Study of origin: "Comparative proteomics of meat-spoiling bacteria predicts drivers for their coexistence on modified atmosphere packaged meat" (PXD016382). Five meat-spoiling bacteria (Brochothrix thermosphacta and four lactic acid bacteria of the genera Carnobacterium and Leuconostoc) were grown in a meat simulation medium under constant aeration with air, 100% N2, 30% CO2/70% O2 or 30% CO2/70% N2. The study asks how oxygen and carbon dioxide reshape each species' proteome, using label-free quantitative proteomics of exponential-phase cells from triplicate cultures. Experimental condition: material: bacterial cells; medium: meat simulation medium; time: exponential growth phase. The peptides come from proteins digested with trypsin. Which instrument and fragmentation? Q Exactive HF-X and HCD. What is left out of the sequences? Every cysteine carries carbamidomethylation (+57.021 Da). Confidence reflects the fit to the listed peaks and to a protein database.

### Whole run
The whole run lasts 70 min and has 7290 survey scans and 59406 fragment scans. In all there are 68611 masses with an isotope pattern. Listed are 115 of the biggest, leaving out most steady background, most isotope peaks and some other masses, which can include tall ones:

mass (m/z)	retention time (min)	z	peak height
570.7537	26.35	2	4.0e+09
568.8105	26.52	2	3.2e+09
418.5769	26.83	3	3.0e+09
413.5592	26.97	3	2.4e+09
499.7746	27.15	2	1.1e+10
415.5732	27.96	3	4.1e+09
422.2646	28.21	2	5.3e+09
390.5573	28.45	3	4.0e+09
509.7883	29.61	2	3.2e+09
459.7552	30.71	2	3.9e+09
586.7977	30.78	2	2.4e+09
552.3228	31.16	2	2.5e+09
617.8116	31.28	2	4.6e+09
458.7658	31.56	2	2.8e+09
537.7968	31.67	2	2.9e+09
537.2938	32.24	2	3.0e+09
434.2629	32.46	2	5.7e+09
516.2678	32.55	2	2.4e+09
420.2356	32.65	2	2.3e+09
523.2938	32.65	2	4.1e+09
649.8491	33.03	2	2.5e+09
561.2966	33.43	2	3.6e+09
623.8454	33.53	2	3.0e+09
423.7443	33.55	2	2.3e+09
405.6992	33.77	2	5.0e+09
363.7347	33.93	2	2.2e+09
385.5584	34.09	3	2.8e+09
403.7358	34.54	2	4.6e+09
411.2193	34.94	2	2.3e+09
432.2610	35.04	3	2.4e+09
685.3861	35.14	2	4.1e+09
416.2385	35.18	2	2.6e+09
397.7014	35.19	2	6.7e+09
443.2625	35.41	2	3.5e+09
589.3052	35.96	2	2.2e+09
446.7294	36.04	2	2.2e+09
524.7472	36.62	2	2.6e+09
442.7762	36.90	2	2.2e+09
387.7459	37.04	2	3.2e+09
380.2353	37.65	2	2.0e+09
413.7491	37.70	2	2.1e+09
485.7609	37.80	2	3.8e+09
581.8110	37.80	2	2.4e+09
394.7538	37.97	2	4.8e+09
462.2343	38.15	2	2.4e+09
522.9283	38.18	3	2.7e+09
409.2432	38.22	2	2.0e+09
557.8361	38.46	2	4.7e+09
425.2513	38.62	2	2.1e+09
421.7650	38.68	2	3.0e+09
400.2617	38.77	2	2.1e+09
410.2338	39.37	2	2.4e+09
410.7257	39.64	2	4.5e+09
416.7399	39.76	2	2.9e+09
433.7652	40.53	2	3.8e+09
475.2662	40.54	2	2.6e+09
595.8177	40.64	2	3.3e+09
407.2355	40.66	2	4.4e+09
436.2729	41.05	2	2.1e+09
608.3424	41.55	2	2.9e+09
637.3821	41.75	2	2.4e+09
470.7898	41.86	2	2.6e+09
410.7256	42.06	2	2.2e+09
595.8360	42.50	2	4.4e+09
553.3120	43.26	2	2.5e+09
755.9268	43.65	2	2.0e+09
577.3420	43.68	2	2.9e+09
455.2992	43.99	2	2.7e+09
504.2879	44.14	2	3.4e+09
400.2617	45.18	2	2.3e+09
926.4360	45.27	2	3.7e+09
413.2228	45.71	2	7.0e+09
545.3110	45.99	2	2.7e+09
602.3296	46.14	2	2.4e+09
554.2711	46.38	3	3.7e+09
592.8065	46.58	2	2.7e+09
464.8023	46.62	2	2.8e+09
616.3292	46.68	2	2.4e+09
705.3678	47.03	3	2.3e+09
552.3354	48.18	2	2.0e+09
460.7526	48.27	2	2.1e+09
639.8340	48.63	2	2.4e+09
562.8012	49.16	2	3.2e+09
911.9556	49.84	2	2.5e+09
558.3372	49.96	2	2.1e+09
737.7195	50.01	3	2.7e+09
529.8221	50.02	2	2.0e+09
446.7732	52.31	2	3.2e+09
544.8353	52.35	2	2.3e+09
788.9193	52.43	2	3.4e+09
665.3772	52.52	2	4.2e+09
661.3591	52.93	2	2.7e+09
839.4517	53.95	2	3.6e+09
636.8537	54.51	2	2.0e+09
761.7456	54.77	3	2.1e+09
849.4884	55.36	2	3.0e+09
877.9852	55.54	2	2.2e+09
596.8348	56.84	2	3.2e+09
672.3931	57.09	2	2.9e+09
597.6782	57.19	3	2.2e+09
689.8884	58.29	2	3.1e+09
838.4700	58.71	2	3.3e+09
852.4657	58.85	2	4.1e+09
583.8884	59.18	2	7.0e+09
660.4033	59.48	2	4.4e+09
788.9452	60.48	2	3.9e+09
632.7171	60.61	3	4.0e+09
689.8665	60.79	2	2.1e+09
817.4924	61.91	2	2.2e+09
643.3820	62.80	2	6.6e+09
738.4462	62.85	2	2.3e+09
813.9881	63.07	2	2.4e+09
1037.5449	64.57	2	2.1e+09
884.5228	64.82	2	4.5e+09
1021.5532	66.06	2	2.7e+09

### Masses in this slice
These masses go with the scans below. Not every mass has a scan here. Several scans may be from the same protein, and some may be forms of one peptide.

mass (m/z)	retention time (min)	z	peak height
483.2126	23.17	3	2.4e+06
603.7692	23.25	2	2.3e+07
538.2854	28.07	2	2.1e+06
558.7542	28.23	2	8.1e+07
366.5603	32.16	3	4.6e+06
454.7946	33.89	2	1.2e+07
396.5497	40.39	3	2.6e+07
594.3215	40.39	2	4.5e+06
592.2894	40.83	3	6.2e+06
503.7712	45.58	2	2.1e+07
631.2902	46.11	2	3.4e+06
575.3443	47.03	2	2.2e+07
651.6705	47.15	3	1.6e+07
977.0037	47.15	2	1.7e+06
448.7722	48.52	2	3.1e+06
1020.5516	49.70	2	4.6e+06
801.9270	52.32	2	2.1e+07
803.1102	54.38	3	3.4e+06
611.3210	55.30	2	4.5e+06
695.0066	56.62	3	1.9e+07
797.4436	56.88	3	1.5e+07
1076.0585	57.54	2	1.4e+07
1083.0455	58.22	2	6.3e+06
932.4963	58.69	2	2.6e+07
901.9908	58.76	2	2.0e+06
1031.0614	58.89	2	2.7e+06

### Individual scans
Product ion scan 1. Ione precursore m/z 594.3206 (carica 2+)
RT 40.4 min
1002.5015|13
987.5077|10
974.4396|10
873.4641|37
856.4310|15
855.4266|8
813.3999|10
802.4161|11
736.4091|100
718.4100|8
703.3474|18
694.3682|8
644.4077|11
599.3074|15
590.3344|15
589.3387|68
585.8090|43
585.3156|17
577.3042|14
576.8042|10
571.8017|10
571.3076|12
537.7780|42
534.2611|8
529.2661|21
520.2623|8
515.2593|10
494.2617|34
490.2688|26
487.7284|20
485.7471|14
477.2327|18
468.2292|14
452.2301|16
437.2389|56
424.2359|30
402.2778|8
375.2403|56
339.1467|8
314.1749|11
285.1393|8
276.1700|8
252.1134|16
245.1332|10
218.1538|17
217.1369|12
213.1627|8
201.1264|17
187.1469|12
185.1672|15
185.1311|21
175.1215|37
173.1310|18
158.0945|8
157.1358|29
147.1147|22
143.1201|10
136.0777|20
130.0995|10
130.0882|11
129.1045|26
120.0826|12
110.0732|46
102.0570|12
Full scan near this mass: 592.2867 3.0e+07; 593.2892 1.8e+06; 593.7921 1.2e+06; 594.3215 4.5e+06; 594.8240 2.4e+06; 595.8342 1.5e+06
Best match: LSNHFVDSLR [very high]
Source protein: Thiol reductant ABC exporter subunit CydD (cydD, A0A1D2KGK7)
Ions assigned:
| m/z | ion |
|---|---|
| 175.1215 | y1 |
| 375.2403 | y3 |
| 490.2688 | y4 |
| 589.3387 | y5 |
| 736.4091 | y6 |
| 873.4641 | y7 |
| 437.2389 | y7^2 |
| 987.5077 | y8 |
| 494.2617 | y8^2 |
| 537.7780 | y9^2 |
| 201.1264 | b2 |
| 452.2301 | b4 |
| 599.3074 | b5 |
| 813.3999 | b7 |
| 158.0945 | y1-17 |
| 485.7471 | y8-17^2 |
| 529.2661 | y9-17^2 |
| 173.1310 | a2 |
| 424.2359 | a4 |
| 571.3076 | a5 |
| 585.3156 | prec-18^2 |
| 585.8090 | prec-17^2 |
| 252.1134 | int. NH |
| 285.1393 | int. HF |
| 339.1467 | int. SNH |
| 110.0732 | immonium H |
| 120.0826 | immonium F |

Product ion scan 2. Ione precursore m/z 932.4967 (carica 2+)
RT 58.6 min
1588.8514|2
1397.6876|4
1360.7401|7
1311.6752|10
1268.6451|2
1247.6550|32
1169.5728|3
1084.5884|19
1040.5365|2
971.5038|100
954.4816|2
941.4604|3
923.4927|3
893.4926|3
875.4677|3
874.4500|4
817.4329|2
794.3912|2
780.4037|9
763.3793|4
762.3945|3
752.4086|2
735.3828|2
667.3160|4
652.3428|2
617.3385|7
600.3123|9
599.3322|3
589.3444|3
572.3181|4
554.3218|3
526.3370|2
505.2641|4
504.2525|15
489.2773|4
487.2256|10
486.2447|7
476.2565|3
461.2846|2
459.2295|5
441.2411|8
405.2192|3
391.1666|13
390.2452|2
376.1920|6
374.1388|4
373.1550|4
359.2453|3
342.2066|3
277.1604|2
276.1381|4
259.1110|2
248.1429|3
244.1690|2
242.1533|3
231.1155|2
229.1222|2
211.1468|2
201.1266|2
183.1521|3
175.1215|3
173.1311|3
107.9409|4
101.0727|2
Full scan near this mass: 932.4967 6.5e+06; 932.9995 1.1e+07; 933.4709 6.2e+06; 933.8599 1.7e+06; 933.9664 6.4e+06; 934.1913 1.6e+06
Best match: QFDLIYLPGGGGSAEALR [very high]
Source protein: DJ-1 family protein (BTBSAS_160024, A0A1D2LN42)
Ions assigned:
| m/z | ion |
|---|---|
| 175.1215 | y1 |
| 359.2453 | y3 |
| 817.4329 | y9 |
| 874.4500 | y10 |
| 971.5038 | y11 |
| 1084.5884 | y12 |
| 1247.6550 | y13 |
| 1360.7401 | y14 |
| 1588.8514 | y16 |
| 276.1381 | b2 |
| 391.1666 | b3 |
| 504.2525 | b4 |
| 617.3385 | b5 |
| 780.4037 | b6 |
| 893.4926 | b7 |
| 954.4816 | y11-17 |
| 259.1110 | b2-17 |
| 373.1550 | b3-18 |
| 374.1388 | b3-17 |
| 486.2447 | b4-18 |
| 487.2256 | b4-17 |
| 599.3322 | b5-18 |
| 600.3123 | b5-17 |
| 762.3945 | b6-18 |
| 763.3793 | b6-17 |
| 101.0727 | a1 |
| 248.1429 | a2 |
| 476.2565 | a4 |
| 589.3444 | a5 |
| 752.4086 | a6 |
| 923.4927 | prec-18^2 |
| 183.1521 | int. LP-28 |
| 201.1266 | int. DL-28 |
| 211.1468 | int. LP |
| 229.1222 | int. DL |
| 277.1604 | int. IY |
| 342.2066 | int. DLI |
| 376.1920 | int. FDL |
| 390.2452 | int. LIY |
| 489.2773 | int. FDLI |
Probably mixed in: GNPTVEVEVFTEAGGFGR (2+, m/z 933.47): y8 794.3912, y9 941.4604, y10 1040.5365, y11 1169.5728, y12 1268.6451, y13 1397.6876

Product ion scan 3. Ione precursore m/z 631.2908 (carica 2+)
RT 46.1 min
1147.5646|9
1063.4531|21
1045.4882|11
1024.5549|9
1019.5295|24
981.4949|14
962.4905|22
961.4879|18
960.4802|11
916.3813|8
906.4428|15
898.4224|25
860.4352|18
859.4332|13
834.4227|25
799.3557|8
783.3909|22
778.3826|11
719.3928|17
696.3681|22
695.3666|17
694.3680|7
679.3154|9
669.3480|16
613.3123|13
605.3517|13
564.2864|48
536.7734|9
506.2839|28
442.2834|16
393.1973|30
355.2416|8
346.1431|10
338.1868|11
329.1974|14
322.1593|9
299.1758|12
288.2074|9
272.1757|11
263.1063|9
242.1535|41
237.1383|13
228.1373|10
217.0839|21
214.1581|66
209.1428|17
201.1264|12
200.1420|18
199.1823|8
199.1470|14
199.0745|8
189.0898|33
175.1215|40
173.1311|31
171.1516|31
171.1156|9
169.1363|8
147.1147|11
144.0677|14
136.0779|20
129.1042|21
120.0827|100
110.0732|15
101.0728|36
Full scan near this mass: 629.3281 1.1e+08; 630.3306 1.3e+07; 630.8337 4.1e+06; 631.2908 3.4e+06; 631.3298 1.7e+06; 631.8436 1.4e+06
Best match: DTFDNYLAM[+15.9949]R [very high]
Source protein: LysR family transcriptional regulator (BTBSAS_20167, A0A1D2KZ27)
Ions assigned:
| m/z | ion |
|---|---|
| 175.1215 | y1 |
| 322.1593 | y2 |
| 393.1973 | y3 |
| 506.2839 | y4 |
| 669.3480 | y5 |
| 783.3909 | y6 |
| 898.4224 | y7 |
| 1045.4882 | y8 |
| 217.0839 | b2 |
| 329.1974 | y3-64 |
| 442.2834 | y4-64 |
| 605.3517 | y5-64 |
| 719.3928 | y6-64 |
| 834.4227 | y7-64 |
| 981.4949 | y8-64 |
| 199.0745 | b2-18 |
| 346.1431 | b3-18 |
| 189.0898 | a2 |
| 120.0827 | immonium F |
| 136.0779 | immonium Y |

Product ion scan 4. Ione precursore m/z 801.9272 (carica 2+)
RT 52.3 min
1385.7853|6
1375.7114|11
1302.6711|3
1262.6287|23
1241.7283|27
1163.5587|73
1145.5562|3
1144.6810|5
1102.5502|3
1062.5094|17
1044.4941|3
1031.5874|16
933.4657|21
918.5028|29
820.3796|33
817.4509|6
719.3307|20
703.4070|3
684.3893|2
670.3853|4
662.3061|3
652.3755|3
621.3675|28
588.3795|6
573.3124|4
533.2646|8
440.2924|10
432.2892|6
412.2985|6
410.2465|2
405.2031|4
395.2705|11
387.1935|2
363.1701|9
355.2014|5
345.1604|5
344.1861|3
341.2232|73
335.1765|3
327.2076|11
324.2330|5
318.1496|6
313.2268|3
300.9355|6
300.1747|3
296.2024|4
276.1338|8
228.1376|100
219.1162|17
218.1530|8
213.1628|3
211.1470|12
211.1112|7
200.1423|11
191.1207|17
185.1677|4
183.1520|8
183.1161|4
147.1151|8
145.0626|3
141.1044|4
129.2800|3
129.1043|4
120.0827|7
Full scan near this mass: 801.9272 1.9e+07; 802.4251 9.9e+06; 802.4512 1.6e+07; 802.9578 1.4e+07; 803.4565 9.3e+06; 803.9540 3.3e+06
Best match: INLVTEITGEQEEK [very high]
Source protein: DUF1934 domain-containing protein (CNY62_06810, A0A291KFY6)
Ions assigned:
| m/z | ion |
|---|---|
| 147.1151 | y1 |
| 405.2031 | y3 |
| 533.2646 | y4 |
| 662.3061 | y5 |
| 719.3307 | y6 |
| 820.3796 | y7 |
| 933.4657 | y8 |
| 1062.5094 | y9 |
| 1163.5587 | y10 |
| 1262.6287 | y11 |
| 1375.7114 | y12 |
| 228.1376 | b2 |
| 341.2232 | b3 |
| 440.2924 | b4 |
| 670.3853 | b6 |
| 129.1043 | y1-18 |
| 387.1935 | y3-18 |
| 1044.4941 | y9-18 |
| 1145.5562 | y10-18 |
| 211.1112 | b2-17 |
| 652.3755 | b6-18 |
| 200.1423 | a2 |
| 313.2268 | a3 |
| 412.2985 | a4 |
| 185.1677 | int. LV-28 |
| 213.1628 | int. LV |
| 327.2076 | int. NLV |
| 344.1861 | int. TEI |

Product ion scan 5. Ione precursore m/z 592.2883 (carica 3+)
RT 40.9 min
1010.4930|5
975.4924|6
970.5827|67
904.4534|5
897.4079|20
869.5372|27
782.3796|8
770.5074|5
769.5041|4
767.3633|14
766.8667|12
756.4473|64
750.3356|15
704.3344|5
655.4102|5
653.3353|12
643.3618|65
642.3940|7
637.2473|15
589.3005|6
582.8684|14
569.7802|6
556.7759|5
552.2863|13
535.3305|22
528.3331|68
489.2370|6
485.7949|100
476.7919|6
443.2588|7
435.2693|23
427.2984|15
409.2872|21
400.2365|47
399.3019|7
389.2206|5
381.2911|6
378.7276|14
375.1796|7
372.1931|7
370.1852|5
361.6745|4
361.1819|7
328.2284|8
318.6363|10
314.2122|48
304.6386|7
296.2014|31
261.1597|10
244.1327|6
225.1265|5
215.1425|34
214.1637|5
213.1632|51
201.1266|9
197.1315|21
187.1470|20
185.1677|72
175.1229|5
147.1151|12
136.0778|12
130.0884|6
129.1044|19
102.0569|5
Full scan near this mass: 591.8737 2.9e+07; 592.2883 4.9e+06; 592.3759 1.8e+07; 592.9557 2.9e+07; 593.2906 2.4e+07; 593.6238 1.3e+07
Best match: EIGTDFHASLDGQEAGK [high]
Source protein: Thiol reductant ABC exporter subunit CydD (cydD, A0A1D2KGK7)
Ions assigned:
| m/z | ion |
|---|---|
| 147.1151 | y1 |
| 589.3005 | y6 |
| 704.3344 | y7 |
| 904.4534 | y9 |
| 975.4924 | y10 |
| 556.7759 | y11^2 |
| 766.8667 | y15^2 |
| 129.1044 | y1-18 |
| 130.0884 | y1-17 |
| 225.1265 | b2-18 |
| 102.0569 | a1 |
| 215.1425 | a2 |
| 767.3633 | y15^2+i |
Probably mixed in: LVTLLDKPAGR (2+, m/z 591.87): y1 175.1229, b2 213.1632, b3 314.2122, y4 400.2365, b4 427.2984, y5 528.3331, y6 643.3618, b6 655.4102, y7 756.4473, y8 869.5372, y9 970.5827

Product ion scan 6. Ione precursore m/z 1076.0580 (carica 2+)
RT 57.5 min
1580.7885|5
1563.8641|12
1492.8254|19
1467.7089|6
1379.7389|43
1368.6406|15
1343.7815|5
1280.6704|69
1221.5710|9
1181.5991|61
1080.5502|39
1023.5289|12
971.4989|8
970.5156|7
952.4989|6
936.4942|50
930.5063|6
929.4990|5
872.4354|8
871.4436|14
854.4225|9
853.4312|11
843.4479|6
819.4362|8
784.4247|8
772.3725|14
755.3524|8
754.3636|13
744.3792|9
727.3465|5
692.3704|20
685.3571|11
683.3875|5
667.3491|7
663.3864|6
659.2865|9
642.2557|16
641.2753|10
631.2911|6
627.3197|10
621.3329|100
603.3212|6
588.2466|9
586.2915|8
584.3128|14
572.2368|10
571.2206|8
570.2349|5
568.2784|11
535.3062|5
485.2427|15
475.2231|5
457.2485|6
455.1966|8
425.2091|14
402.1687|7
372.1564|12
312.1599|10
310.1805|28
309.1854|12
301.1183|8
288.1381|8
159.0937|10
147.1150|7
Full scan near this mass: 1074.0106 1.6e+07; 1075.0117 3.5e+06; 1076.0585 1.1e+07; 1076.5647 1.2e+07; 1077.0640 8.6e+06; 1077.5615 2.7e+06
Best match: WTN[+0.9840]GQALVVTGSPFAPVDYK [high]
Source protein: NAD-dependent malic enzyme (Conversion of malate into pyruvate) (maeC, A0A2X0QBC8)
Ions assigned:
| m/z | ion |
|---|---|
| 147.1150 | y1 |
| 310.1805 | y2 |
| 425.2091 | y3 |
| 621.3329 | y5 |
| 692.3704 | y6 |
| 936.4942 | y8 |
| 1023.5289 | y9 |
| 1080.5502 | y10 |
| 1181.5991 | y11 |
| 1280.6704 | y12 |
| 1379.7389 | y13 |
| 1492.8254 | y14 |
| 1563.8641 | y15 |
| 288.1381 | b2 |
| 588.2466 | b5 |
| 659.2865 | b6 |
| 772.3725 | b7 |
| 871.4436 | b8 |
| 970.5156 | b9 |
| 603.3212 | y5-18 |
| 570.2349 | b5-18 |
| 571.2206 | b5-17 |
| 641.2753 | b6-18 |
| 642.2557 | b6-17 |
| 754.3636 | b7-18 |
| 755.3524 | b7-17 |
| 853.4312 | b8-18 |
| 854.4225 | b8-17 |
| 952.4989 | b9-18 |
| 631.2911 | a6 |
| 744.3792 | a7 |
| 843.4479 | a8 |
| 301.1183 | int. N[+0.9840]GQ |
| 312.1599 | int. PVD |
| 372.1564 | int. N[+0.9840]GQA |
| 402.1687 | int. TN[+0.9840]GQ |
| 475.2231 | int. PVDY |
| 627.3197 | int. PFAPVD |
| 159.0937 | immonium W |

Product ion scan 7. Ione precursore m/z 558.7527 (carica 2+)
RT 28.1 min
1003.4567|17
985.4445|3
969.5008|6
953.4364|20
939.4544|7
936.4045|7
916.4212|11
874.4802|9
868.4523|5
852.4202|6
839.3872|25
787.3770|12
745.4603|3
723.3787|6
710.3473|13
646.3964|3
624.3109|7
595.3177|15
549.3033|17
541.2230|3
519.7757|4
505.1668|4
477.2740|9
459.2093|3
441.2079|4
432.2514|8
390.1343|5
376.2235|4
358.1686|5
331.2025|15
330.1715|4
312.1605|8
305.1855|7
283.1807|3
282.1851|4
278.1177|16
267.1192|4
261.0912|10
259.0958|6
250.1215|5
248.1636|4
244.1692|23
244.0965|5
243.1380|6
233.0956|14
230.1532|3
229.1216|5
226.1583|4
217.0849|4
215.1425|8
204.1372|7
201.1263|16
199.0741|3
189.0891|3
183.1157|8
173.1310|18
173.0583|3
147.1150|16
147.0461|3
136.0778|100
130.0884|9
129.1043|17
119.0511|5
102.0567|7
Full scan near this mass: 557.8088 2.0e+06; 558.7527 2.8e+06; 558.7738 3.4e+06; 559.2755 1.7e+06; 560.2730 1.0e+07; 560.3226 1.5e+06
Best match: YNEDYTSPK [very high]
Source protein: NAD-dependent malic enzyme (Conversion of malate into pyruvate) (maeC, A0A2X0QBC8)
Ions assigned:
| m/z | ion |
|---|---|
| 147.1150 | y1 |
| 244.1692 | y2 |
| 331.2025 | y3 |
| 432.2514 | y4 |
| 595.3177 | y5 |
| 710.3473 | y6 |
| 839.3872 | y7 |
| 953.4364 | y8 |
| 278.1177 | b2 |
| 129.1043 | y1-18 |
| 130.0884 | y1-17 |
| 226.1583 | y2-18 |
| 936.4045 | y8-17 |
| 261.0912 | b2-17 |
| 390.1343 | b3-17 |
| 505.1668 | b4-17 |
| 250.1215 | a2 |
| 189.0891 | int. TS |
| 244.0965 | int. NE |
| 102.0567 | immonium E |
| 136.0778 | immonium Y |
Probably mixed in: LSEYM[+15.9949]TATGK (2+, m/z 558.77): b2 201.1263, y2 204.1372, y3 305.1855, b3 330.1715, y4 376.2235, y5 477.2740, y6 624.3109, y7 787.3770, y8 916.4212, y9 1003.4567

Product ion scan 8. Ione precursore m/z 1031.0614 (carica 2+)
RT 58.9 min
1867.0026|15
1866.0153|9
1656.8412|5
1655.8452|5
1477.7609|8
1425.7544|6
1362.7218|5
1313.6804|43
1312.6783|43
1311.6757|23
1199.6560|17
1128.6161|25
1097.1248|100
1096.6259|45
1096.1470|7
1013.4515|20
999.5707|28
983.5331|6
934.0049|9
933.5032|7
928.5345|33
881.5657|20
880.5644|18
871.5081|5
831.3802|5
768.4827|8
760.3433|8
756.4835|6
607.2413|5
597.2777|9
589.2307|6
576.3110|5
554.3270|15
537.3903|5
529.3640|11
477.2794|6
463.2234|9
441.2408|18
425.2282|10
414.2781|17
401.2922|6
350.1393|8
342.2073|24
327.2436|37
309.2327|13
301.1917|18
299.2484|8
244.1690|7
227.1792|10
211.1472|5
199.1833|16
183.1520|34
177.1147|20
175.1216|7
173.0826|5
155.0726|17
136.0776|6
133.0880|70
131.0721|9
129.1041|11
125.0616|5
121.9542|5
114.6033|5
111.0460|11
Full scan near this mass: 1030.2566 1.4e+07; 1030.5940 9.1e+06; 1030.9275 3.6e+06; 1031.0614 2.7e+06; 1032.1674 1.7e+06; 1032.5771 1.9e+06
Best match: YDGQKLASAVLPAVDNLER with an M+2 precursor [very low]; or KIATWTDMTTIVRANPDK [very low]
More than one sequence is compatible with the scan.
Source protein: Protein GrpE (grpE, A0A9Q3XTT4, Leuconostoc gasicomitatum), if the peptide is right
Ions assigned (top candidate):
| m/z | ion |
|---|---|
| 175.1216 | y1 |
| 1128.6161 | b11-18 |
| 136.0776 | immonium Y |

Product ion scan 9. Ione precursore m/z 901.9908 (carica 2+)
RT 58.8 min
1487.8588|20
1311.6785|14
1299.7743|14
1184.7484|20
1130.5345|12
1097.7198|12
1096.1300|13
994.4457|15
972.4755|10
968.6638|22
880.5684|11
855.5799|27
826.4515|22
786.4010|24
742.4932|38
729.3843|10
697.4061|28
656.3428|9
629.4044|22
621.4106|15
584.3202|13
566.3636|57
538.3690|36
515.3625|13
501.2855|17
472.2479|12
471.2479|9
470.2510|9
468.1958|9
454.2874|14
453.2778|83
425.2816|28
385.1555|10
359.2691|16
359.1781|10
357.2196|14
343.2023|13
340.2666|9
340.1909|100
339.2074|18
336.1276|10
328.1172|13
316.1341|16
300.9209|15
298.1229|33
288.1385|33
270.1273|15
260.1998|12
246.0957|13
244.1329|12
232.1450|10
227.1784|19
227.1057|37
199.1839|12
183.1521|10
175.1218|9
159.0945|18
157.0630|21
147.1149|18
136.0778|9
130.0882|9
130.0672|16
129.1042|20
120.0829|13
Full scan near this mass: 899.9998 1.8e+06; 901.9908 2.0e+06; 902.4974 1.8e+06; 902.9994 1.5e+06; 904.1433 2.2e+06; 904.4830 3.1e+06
Best match: EWSTDSELILNGVVIK [very high]
Source protein: Thiol reductant ABC exporter subunit CydD (cydD, A0A1D2KGK7)
Ions assigned:
| m/z | ion |
|---|---|
| 147.1149 | y1 |
| 260.1998 | y2 |
| 359.2691 | y3 |
| 515.3625 | y5 |
| 629.4044 | y6 |
| 742.4932 | y7 |
| 855.5799 | y8 |
| 968.6638 | y9 |
| 1097.7198 | y10 |
| 1184.7484 | y11 |
| 1299.7743 | y12 |
| 1487.8588 | y14 |
| 316.1341 | b2 |
| 129.1042 | y1-18 |
| 130.0882 | y1-17 |
| 298.1229 | b2-18 |
| 385.1555 | b3-18 |
| 288.1385 | a2 |
| 340.2666 | int. LIL |
| 159.0945 | immonium W |
Probably mixed in: NMITGAAQMDGGILVVSAADGPMPQTR (3+, m/z 901.12): y1 175.1218, b2 246.0957, b3 359.1781, y4 501.2855, y6 729.3843, y7 786.4010, y9 972.4755, y11 1130.5345

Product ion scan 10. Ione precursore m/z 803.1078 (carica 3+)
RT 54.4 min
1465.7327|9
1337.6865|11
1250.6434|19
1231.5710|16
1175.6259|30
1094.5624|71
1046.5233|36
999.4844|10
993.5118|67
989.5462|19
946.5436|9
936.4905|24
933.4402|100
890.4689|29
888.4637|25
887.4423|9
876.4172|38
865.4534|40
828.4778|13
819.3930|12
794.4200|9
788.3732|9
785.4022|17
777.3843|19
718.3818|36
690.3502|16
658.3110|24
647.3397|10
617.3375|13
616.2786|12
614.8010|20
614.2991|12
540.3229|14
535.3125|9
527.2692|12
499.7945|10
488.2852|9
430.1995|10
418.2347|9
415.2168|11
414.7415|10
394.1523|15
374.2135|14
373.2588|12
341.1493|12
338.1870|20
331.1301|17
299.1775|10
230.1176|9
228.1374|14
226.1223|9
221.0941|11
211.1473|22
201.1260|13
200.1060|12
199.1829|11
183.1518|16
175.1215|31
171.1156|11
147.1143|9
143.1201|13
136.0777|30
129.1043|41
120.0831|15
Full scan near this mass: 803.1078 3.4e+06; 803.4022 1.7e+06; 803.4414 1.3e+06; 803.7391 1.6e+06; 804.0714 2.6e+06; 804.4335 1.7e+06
Best match: QLKPTM[+15.9949]LIGASGVTGAFTEDVVR with an M+1 precursor [very high]
Source protein: NAD-dependent malic enzyme (Conversion of malate into pyruvate) (maeC, A0A2X0QBC8)
Ions assigned:
| m/z | ion |
|---|---|
| 175.1215 | y1 |
| 373.2588 | y3 |
| 488.2852 | y4 |
| 617.3375 | y5 |
| 718.3818 | y6 |
| 865.4534 | y7 |
| 936.4905 | y8 |
| 993.5118 | y9 |
| 1094.5624 | y10 |
| 1250.6434 | y12 |
| 1337.6865 | y13 |
| 1465.7327 | y15 |
| 828.4778 | b7 |
| 414.7415 | b7^2 |
| 499.7945 | b9^2 |
| 535.3125 | b10^2 |
| 1175.6259 | y11-18 |
| 230.1176 | int. TGA |
| 374.2135 | int. M[+15.9949]LI |
| 120.0831 | immonium F |

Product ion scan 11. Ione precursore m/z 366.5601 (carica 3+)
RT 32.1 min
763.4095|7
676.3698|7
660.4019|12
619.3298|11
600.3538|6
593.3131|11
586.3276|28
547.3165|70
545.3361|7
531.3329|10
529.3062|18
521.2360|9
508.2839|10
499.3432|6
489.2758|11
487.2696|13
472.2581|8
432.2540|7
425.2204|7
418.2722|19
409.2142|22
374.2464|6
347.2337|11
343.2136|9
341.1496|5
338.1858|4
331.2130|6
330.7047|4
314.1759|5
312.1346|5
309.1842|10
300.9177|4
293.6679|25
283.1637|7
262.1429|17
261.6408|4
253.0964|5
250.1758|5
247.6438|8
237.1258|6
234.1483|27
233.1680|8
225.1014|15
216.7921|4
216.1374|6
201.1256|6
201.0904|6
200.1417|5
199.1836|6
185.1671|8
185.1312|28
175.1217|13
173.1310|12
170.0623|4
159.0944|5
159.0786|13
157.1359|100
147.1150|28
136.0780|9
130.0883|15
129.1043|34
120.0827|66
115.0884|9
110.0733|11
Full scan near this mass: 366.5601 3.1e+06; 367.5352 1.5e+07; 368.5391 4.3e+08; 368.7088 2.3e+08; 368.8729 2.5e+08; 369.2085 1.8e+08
Best match: AANIKLPSQR [high]
Source protein: NAD-dependent malic enzyme (Conversion of malate into pyruvate) (maeC, A0A2X0QBC8)
Ions assigned:
| m/z | ion |
|---|---|
| 175.1217 | y1 |
| 487.2696 | y4 |
| 600.3538 | y5 |
| 115.0884 | a2 |

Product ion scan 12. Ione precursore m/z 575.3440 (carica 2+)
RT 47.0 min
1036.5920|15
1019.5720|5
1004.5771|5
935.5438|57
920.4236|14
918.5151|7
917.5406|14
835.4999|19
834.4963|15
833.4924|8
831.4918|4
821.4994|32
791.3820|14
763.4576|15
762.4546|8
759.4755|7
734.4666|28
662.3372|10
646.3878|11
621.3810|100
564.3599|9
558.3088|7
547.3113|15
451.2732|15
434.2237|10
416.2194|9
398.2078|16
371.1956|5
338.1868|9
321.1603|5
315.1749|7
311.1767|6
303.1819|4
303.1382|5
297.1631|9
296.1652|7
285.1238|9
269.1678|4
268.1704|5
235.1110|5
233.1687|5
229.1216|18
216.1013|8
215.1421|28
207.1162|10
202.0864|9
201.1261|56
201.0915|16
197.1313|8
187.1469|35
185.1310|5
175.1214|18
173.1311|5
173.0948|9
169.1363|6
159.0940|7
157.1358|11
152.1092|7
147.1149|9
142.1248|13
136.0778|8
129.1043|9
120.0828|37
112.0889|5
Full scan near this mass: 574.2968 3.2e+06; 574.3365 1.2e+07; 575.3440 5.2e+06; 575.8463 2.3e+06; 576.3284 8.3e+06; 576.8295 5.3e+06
Best match: LTNSIGIIYR [very high]
Source protein: LysR family transcriptional regulator (BTBSAS_20167, A0A1D2KZ27)
Ions assigned:
| m/z | ion |
|---|---|
| 175.1214 | y1 |
| 338.1868 | y2 |
| 451.2732 | y3 |
| 564.3599 | y4 |
| 621.3810 | y5 |
| 734.4666 | y6 |
| 821.4994 | y7 |
| 935.5438 | y8 |
| 1036.5920 | y9 |
| 215.1421 | b2 |
| 416.2194 | b4 |
| 321.1603 | y2-17 |
| 917.5406 | y8-18 |
| 918.5151 | y8-17 |
| 1019.5720 | y9-17 |
| 197.1313 | b2-18 |
| 311.1767 | b3-18 |
| 398.2078 | b4-18 |
| 187.1469 | a2 |
| 173.1311 | int. SI-28 |
| 201.1261 | int. SI |
| 202.0864 | int. NS |
| 216.1013 | int. TN |
| 112.0889 | immonium R-17 |
| 136.0778 | immonium Y |

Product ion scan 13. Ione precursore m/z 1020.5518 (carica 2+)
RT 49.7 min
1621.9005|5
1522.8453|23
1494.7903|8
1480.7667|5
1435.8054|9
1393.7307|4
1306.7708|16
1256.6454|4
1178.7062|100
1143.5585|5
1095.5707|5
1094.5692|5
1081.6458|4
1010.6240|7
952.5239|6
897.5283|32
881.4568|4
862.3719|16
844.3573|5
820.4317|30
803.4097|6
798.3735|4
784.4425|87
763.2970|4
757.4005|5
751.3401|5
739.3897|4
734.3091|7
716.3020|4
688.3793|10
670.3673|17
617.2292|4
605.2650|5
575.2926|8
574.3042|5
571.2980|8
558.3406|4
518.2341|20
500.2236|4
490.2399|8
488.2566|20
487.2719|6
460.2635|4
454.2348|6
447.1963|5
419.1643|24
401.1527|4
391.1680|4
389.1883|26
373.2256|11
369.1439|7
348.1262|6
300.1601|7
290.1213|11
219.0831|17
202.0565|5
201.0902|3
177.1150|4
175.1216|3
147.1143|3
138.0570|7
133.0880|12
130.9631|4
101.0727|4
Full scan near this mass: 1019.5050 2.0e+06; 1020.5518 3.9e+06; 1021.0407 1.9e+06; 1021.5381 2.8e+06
Best match: AM[+15.9949]AEVSEQPAIIPLSNPTR [high]
Source protein: NAD-dependent malic enzyme (Conversion of malate into pyruvate) (maeC, A0A2X0QBC8)
Ions assigned:
| m/z | ion |
|---|---|
| 175.1216 | y1 |
| 373.2256 | y3 |
| 487.2719 | y4 |
| 574.3042 | y5 |
| 784.4425 | y7 |
| 897.5283 | y8 |
| 1010.6240 | y9 |
| 1081.6458 | y10 |
| 1178.7062 | y11 |
| 1306.7708 | y12 |
| 1435.8054 | y13 |
| 1522.8453 | y14 |
| 1621.9005 | y15 |
| 219.0831 | b2 |
| 290.1213 | b3 |
| 419.1643 | b4 |
| 518.2341 | b5 |
| 605.2650 | b6 |
| 734.3091 | b7 |
| 862.3719 | b8 |
| 1143.5585 | b11 |
| 1256.6454 | b12 |
| 670.3673 | y6-17 |
| 401.1527 | b4-18 |
| 454.2348 | b5-64 |
| 500.2236 | b5-18 |
| 716.3020 | b7-18 |
| 798.3735 | b8-64 |
| 844.3573 | b8-18 |
| 391.1680 | a4 |
| 490.2399 | a5 |
| 201.0902 | int. AE |
| 300.1601 | int. AEV |
| 348.1262 | int. M[+15.9949]AE |
| 447.1963 | int. M[+15.9949]AEV |
| 101.0727 | immonium Q |

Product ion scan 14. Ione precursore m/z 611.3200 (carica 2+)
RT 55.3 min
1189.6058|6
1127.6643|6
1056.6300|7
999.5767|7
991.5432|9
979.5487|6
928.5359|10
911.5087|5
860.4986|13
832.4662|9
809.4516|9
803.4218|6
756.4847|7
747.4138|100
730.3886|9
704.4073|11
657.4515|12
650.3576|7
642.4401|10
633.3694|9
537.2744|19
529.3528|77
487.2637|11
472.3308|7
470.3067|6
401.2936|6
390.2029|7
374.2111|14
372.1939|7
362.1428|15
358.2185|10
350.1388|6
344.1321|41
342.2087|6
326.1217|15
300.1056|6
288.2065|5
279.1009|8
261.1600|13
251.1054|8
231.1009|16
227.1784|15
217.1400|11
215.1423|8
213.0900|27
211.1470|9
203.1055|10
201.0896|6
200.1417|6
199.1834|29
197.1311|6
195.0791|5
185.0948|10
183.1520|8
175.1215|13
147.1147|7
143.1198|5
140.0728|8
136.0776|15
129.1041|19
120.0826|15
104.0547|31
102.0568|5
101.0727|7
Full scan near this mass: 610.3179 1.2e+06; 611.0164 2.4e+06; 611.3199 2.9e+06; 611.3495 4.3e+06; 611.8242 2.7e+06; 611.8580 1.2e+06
Best match: ETMLPLFENK [very high]
Source protein: Thiol reductant ABC exporter subunit CydD (cydD, A0A1D2KGK7)
Ions assigned:
| m/z | ion |
|---|---|
| 147.1147 | y1 |
| 261.1600 | y2 |
| 390.2029 | y3 |
| 537.2744 | y4 |
| 650.3576 | y5 |
| 747.4138 | y6 |
| 374.2111 | y6^2 |
| 860.4986 | y7 |
| 991.5432 | y8 |
| 231.1009 | b2 |
| 362.1428 | b3 |
| 129.1041 | y1-18 |
| 372.1939 | y3-18 |
| 730.3886 | y6-17 |
| 487.2637 | y8-18^2 |
| 213.0900 | b2-18 |
| 344.1321 | b3-18 |
| 102.0568 | a1 |
| 203.1055 | a2 |
| 183.1520 | int. LP-28 |
| 211.1470 | int. LP |
| 358.2185 | int. PLF |
| 104.0547 | immonium M |
| 120.0826 | immonium F |
Probably mixed in: KLLDYAQAGDNIGALLR (3+, m/z 611.02): y1 175.1215, y2 288.2065, y3 401.2936, b4 470.3067, y4 472.3308, y5 529.3528, b5 633.3694, y6 642.4401, b6 704.4073, y7 756.4847, b7 832.4662, y9 928.5359, y10 999.5767, b11 1189.6058

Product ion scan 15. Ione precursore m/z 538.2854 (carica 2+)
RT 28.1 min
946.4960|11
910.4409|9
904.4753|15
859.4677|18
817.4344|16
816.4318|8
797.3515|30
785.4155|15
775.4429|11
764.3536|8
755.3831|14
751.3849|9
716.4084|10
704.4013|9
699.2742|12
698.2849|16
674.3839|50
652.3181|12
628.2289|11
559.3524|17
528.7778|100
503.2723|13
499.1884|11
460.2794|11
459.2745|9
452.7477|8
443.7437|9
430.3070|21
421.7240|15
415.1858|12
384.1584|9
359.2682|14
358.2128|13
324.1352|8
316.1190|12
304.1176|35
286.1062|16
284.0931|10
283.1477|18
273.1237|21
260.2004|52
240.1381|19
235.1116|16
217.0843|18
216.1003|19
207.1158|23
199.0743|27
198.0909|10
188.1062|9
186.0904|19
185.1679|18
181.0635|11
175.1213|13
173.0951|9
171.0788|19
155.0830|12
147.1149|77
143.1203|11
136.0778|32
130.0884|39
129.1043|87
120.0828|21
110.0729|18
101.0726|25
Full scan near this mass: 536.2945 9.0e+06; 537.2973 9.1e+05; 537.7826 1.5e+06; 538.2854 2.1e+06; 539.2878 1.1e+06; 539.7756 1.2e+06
Best match: QSGQDEAVIK with an M+1 precursor [very high]
Source protein: NAD-dependent malic enzyme (Conversion of malate into pyruvate) (maeC, A0A2X0QBC8)
Ions assigned:
| m/z | ion |
|---|---|
| 147.1149 | y1 |
| 260.2004 | y2 |
| 359.2682 | y3 |
| 430.3070 | y4 |
| 559.3524 | y5 |
| 674.3839 | y6 |
| 859.4677 | y8 |
| 946.4960 | y9 |
| 216.1003 | b2 |
| 273.1237 | b3 |
| 129.1043 | y1-18 |
| 130.0884 | y1-17 |
| 785.4155 | y7-17 |
| 421.7240 | y8-17^2 |
| 198.0909 | b2-18 |
| 199.0743 | b2-17 |
| 384.1584 | b4-17 |
| 499.1884 | b5-17 |
| 628.2289 | b6-17 |
| 698.2849 | b7-18 |
| 699.2742 | b7-17 |
| 797.3515 | b8-18 |
| 910.4409 | b9-18 |
| 101.0726 | a1 |
| 188.1062 | a2 |
| 528.7778 | prec-18^2 |
| 186.0904 | int. GQ |
| 316.1190 | int. DEA |
| 415.1858 | int. DEAV |

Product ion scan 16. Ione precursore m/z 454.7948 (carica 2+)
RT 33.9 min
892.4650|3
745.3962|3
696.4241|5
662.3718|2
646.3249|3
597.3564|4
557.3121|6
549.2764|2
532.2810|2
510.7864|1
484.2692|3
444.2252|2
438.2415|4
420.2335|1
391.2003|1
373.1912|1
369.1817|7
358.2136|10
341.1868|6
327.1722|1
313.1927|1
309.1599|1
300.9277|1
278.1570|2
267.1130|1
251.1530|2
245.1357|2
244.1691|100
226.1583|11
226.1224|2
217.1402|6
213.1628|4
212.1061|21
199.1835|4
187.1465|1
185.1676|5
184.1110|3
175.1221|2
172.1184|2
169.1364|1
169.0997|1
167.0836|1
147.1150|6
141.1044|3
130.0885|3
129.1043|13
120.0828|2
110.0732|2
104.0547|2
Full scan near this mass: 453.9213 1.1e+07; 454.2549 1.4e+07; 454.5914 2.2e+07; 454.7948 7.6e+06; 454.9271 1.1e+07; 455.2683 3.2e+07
Best match: LVVLATHR [high]
Source protein: Thiol reductant ABC exporter subunit CydD (cydD, A0A1D2KGK7)
Ions assigned:
| m/z | ion |
|---|---|
| 175.1221 | y1 |
| 484.2692 | y4 |
| 597.3564 | y5 |
| 696.4241 | y6 |
| 213.1628 | b2 |
| 185.1676 | a2 |
| 110.0732 | immonium H |
Probably mixed in: IIDKFVNGEQAK (3+, m/z 454.59): y1 147.1150, y5 532.2810, y6 646.3249, y7 745.3962, y8 892.4650

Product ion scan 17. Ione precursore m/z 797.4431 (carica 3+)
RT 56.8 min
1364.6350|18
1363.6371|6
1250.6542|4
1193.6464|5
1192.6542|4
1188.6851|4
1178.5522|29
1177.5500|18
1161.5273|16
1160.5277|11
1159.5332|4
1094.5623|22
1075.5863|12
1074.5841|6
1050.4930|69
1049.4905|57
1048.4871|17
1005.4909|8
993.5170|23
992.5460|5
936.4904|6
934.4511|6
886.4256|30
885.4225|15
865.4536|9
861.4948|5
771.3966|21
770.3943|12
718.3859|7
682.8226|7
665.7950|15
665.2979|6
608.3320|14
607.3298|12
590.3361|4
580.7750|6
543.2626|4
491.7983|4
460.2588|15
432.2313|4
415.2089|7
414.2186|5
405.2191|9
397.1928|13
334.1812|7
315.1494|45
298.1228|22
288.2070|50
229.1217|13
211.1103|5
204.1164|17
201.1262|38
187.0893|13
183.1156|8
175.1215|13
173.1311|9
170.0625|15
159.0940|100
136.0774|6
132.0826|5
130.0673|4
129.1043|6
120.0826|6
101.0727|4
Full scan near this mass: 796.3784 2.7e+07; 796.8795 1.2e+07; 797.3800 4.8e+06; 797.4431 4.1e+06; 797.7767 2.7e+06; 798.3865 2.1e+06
Best match: QLKPTMLIGASGVTGAFTEDVVR [high]
Source protein: NAD-dependent malic enzyme (Conversion of malate into pyruvate) (maeC, A0A2X0QBC8)
Ions assigned:
| m/z | ion |
|---|---|
| 175.1215 | y1 |
| 718.3859 | y6 |
| 865.4536 | y7 |
| 936.4904 | y8 |
| 993.5170 | y9 |
| 1094.5623 | y10 |
| 1250.6542 | y12 |
| 491.7983 | b9^2 |
| 590.3361 | b12-18^2 |
| 101.0727 | a1 |
| 120.0826 | immonium F |

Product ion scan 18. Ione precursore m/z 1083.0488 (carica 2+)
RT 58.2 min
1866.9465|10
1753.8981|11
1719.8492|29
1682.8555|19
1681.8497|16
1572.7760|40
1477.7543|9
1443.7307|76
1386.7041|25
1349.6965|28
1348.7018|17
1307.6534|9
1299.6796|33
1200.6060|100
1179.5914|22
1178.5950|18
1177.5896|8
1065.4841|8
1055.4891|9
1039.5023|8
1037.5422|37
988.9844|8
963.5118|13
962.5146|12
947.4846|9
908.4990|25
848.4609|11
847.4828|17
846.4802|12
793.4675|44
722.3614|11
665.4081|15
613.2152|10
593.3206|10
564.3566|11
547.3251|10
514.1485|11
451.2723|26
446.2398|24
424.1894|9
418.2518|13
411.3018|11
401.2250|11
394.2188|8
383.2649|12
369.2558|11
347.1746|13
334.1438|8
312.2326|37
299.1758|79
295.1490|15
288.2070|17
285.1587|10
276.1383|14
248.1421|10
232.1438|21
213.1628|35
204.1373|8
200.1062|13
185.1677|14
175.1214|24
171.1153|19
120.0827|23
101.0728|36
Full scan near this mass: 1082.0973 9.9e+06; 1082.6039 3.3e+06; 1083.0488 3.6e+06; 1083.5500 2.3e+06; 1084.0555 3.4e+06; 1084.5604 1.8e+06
Best match: VAQFFEGSVYEDGATLYLR [very high]
Source protein: DUF1934 domain-containing protein (CNY62_06810, A0A291KFY6)
Ions assigned:
| m/z | ion |
|---|---|
| 175.1214 | y1 |
| 288.2070 | y2 |
| 451.2723 | y3 |
| 564.3566 | y4 |
| 665.4081 | y5 |
| 793.4675 | y7 |
| 908.4990 | y8 |
| 1037.5422 | y9 |
| 1200.6060 | y10 |
| 1299.6796 | y11 |
| 1386.7041 | y12 |
| 1443.7307 | y13 |
| 1572.7760 | y14 |
| 1719.8492 | y15 |
| 171.1153 | b2 |
| 299.1758 | b3 |
| 593.3206 | b5 |
| 722.3614 | b6 |
| 988.9844 | y17-18^2 |
| 200.1062 | int. AQ |
| 248.1421 | int. QF-28 |
| 276.1383 | int. QF |
| 295.1490 | int. FF |
| 334.1438 | int. FEG |
| 347.1746 | int. AQF |
| 424.1894 | int. FFE |
| 101.0728 | immonium Q |
| 120.0827 | immonium F |

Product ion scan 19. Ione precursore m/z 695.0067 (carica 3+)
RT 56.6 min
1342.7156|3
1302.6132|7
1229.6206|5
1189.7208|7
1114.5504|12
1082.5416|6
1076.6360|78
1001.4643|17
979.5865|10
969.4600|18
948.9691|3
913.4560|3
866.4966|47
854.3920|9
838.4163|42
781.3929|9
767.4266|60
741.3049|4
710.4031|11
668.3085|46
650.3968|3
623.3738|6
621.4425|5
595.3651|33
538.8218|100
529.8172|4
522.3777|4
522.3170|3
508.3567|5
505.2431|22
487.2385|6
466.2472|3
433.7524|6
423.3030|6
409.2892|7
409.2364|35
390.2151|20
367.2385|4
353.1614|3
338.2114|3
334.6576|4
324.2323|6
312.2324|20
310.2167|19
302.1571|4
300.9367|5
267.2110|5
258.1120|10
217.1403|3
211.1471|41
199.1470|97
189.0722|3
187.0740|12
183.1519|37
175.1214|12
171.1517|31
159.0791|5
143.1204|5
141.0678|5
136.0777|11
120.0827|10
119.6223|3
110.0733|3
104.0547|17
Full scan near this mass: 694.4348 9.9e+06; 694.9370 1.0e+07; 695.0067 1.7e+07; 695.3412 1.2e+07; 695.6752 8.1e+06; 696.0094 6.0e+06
Best match: ADAMSQHLFLMGLYDTNR [very high]
Source protein: NAD-dependent malic enzyme (Conversion of malate into pyruvate) (maeC, A0A2X0QBC8)
Ions assigned:
| m/z | ion |
|---|---|
| 175.1214 | y1 |
| 390.2151 | y3 |
| 505.2431 | y4 |
| 668.3085 | y5 |
| 334.6576 | y5^2 |
| 781.3929 | y6 |
| 838.4163 | y7 |
| 969.4600 | y8 |
| 1082.5416 | y9 |
| 1229.6206 | y10 |
| 913.4560 | y15^2 |
| 948.9691 | y16^2 |
| 187.0740 | b2 |
| 258.1120 | b3 |
| 741.3049 | b7 |
| 854.3920 | b8 |
| 1001.4643 | b9 |
| 1114.5504 | b10 |
| 1302.6132 | b12 |
| 159.0791 | a2 |
| 302.1571 | int. LMG |
| 353.1614 | int. SQH |
| 466.2472 | int. SQHL |
| 104.0547 | immonium M |
| 110.0733 | immonium H |
| 120.0827 | immonium F |
| 136.0777 | immonium Y |

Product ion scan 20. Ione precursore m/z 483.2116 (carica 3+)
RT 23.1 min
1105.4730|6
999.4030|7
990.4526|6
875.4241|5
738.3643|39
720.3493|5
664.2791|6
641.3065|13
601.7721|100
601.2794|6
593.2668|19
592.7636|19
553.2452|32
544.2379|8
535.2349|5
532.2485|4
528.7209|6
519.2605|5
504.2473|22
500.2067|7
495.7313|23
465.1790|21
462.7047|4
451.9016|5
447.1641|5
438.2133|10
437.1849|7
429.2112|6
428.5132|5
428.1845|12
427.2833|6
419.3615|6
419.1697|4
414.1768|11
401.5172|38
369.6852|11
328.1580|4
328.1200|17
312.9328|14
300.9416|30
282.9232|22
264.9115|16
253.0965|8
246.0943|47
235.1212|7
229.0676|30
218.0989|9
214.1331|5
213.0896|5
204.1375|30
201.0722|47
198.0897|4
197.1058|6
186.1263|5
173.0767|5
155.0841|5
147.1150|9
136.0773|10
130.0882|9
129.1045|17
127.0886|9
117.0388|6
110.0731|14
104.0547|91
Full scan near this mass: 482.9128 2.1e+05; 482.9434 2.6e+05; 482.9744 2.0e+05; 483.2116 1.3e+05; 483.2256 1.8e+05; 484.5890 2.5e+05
Best match: unidentified

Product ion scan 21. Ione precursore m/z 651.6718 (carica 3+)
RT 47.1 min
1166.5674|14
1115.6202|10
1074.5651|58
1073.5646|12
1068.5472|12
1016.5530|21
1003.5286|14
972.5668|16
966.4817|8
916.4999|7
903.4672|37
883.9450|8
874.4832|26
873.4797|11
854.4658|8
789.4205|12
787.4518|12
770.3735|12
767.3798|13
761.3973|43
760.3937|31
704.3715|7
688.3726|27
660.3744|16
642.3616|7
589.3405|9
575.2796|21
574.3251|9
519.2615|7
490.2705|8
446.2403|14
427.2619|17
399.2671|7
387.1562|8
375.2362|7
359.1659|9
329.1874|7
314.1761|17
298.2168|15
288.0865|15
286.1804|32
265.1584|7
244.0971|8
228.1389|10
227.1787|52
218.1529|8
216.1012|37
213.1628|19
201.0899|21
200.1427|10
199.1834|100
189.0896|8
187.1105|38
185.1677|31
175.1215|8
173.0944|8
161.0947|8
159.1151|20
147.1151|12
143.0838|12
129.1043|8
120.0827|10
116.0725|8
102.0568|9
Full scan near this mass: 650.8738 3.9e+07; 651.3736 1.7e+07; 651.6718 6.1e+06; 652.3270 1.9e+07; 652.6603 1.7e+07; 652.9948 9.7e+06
Best match: FYRPTATEAEVIEAAER [high]
Source protein: Thiol reductant ABC exporter subunit CydD (cydD, A0A1D2KGK7)
Ions assigned:
| m/z | ion |
|---|---|
| 175.1215 | y1 |
| 446.2403 | y4 |
| 575.2796 | y5 |
| 688.3726 | y6 |
| 787.4518 | y7 |
| 903.4672 | y16^2 |
| 966.4817 | b8 |
| 519.2615 | b9^2 |
| 1166.5674 | b10 |
| 102.0568 | immonium E |
| 120.0827 | immonium F |
Probably mixed in: LIAELGEGGLEAK (2+, m/z 650.37): y1 147.1151, y2 218.1529, b2 227.1787, b3 298.2168, b4 427.2619, y6 574.3251, y8 760.3937, y9 873.4797, y11 1073.5646

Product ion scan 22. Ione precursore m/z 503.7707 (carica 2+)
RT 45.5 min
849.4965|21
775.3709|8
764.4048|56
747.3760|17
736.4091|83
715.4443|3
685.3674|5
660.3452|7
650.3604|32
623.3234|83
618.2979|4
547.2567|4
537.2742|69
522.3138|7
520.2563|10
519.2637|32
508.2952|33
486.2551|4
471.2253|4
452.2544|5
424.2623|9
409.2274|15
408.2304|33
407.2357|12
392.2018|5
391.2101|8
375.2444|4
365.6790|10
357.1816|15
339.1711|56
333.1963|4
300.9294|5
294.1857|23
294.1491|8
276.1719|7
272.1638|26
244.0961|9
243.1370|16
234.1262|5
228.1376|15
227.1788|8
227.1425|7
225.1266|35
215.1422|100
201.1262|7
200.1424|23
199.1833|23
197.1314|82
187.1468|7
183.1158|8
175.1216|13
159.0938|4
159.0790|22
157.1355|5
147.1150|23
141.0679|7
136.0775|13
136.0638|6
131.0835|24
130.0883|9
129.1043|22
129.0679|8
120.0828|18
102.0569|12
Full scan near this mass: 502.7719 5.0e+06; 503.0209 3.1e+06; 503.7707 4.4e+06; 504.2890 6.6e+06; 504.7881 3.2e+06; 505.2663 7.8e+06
Best match: ELNIENFK [very high]
Source protein: LysR family transcriptional regulator (BTBSAS_20167, A0A1D2KZ27)
Ions assigned:
| m/z | ion |
|---|---|
| 147.1150 | y1 |
| 294.1857 | y2 |
| 408.2304 | y3 |
| 537.2742 | y4 |
| 650.3604 | y5 |
| 764.4048 | y6 |
| 243.1370 | b2 |
| 357.1816 | b3 |
| 129.1043 | y1-18 |
| 130.0883 | y1-17 |
| 519.2637 | y4-18 |
| 747.3760 | y6-17 |
| 225.1266 | b2-18 |
| 339.1711 | b3-18 |
| 452.2544 | b4-18 |
| 102.0569 | a1 |
| 215.1422 | a2 |
| 200.1424 | int. LN-28 |
| 228.1376 | int. LN |
| 244.0961 | int. EN |
| 471.2253 | int. NIEN |
| 120.0828 | immonium F |

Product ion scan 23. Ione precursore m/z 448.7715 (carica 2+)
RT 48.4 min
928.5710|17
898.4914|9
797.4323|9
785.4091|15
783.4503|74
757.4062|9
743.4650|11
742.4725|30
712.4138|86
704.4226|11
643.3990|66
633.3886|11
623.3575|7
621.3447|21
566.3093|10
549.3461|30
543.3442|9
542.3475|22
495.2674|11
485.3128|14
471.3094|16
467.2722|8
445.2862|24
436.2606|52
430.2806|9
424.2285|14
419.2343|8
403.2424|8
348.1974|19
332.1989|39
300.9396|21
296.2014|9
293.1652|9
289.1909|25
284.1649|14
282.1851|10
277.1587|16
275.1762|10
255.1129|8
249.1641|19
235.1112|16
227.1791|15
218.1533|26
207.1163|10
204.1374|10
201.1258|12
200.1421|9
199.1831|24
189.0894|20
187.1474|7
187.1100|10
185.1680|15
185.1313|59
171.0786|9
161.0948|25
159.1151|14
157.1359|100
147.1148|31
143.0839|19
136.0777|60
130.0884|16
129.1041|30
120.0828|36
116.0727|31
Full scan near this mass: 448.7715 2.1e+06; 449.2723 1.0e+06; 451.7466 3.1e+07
Best match: IAYLFAAK [very high]
Source protein: Thiol reductant ABC exporter subunit CydD (cydD, A0A1D2KGK7)
Ions assigned:
| m/z | ion |
|---|---|
| 147.1148 | y1 |
| 218.1533 | y2 |
| 289.1909 | y3 |
| 436.2606 | y4 |
| 549.3461 | y5 |
| 275.1762 | y5^2 |
| 712.4138 | y6 |
| 783.4503 | y7 |
| 185.1313 | b2 |
| 348.1974 | b3 |
| 129.1041 | y1-18 |
| 130.0884 | y1-17 |
| 200.1421 | y2-18 |
| 201.1258 | y2-17 |
| 419.2343 | y4-17 |
| 157.1359 | a2 |
| 143.0839 | int. AA |
| 207.1163 | int. AY-28 |
| 235.1112 | int. AY |
| 249.1641 | int. YL-28 |
| 277.1587 | int. YL |
| 332.1989 | int. LFA |
| 403.2424 | int. LFAA |
| 424.2285 | int. YLF |
| 495.2674 | int. AYLF |
| 120.0828 | immonium F |
| 136.0777 | immonium Y |

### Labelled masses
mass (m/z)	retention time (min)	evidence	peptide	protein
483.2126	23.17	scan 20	unassigned	-
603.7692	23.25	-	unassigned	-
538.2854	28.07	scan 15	QSGQDEAVIK with an M+1 precursor	maeC
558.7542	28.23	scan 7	YNEDYTSPK	maeC
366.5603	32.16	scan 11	AANIKLPSQR	maeC
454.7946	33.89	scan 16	LVVLATHR	cydD
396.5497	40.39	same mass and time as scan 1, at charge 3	LSNHFVDSLR	cydD
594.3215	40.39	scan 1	LSNHFVDSLR	cydD
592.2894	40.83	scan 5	EIGTDFHASLDGQEAGK	cydD
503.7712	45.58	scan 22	ELNIENFK	LysR family transcriptional regulator (A0A1D2KZ27)
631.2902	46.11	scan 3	DTFDNYLAM[+15.9949]R	LysR family transcriptional regulator (A0A1D2KZ27)
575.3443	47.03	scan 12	LTNSIGIIYR	LysR family transcriptional regulator (A0A1D2KZ27)
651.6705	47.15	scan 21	FYRPTATEAEVIEAAER	cydD
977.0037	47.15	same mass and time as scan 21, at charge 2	FYRPTATEAEVIEAAER	cydD
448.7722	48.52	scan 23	IAYLFAAK	cydD
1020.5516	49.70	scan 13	AM[+15.9949]AEVSEQPAIIPLSNPTR	maeC
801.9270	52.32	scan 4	INLVTEITGEQEEK	DUF1934 domain-containing protein (A0A291KFY6)
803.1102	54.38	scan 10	QLKPTM[+15.9949]LIGASGVTGAFTEDVVR with an M+1 precursor	maeC
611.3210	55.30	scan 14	ETMLPLFENK	cydD
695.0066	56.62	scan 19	ADAMSQHLFLMGLYDTNR	maeC
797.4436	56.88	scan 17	QLKPTMLIGASGVTGAFTEDVVR	maeC
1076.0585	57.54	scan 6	WTN[+0.9840]GQALVVTGSPFAPVDYK	maeC
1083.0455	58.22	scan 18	VAQFFEGSVYEDGATLYLR	DUF1934 domain-containing protein (A0A291KFY6)
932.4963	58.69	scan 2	QFDLIYLPGGGGSAEALR	DJ-1 family protein (A0A1D2LN42)
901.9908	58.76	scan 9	EWSTDSELILNGVVIK	cydD
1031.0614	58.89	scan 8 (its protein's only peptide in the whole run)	YDGQKLASAVLPAVDNLER with an M+2 precursor (only a guess)	grpE, if the peptide is right (rests on one peptide)

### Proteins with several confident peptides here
- Scans 1, 5, 9, 14, 16, 21 and 23: 7 peptides of Thiol reductant ABC exporter subunit CydD (cydD, A0A1D2KGK7). These scans cover residues 76-83, 191-200, 288-304, 324-339, 428-444 and 509-526 of its 570 residues.
- Scans 3, 12 and 22: 3 peptides of LysR family transcriptional regulator (BTBSAS_20167, A0A1D2KZ27). These scans cover residues 200-209 and 254-271 of its 292 residues.
- Scans 4 and 18: 2 peptides of DUF1934 domain-containing protein (CNY62_06810, A0A291KFY6). These scans cover residues 44-76 of its 181 residues.
- Scans 6, 7, 10, 11, 13, 15, 17 and 19: 7 peptides of NAD-dependent malic enzyme (Conversion of malate into pyruvate) (maeC, A0A2X0QBC8). These scans cover residues 54-71, 101-109, 278-287, 311-320, 367-408 and 420-439 of its 543 residues.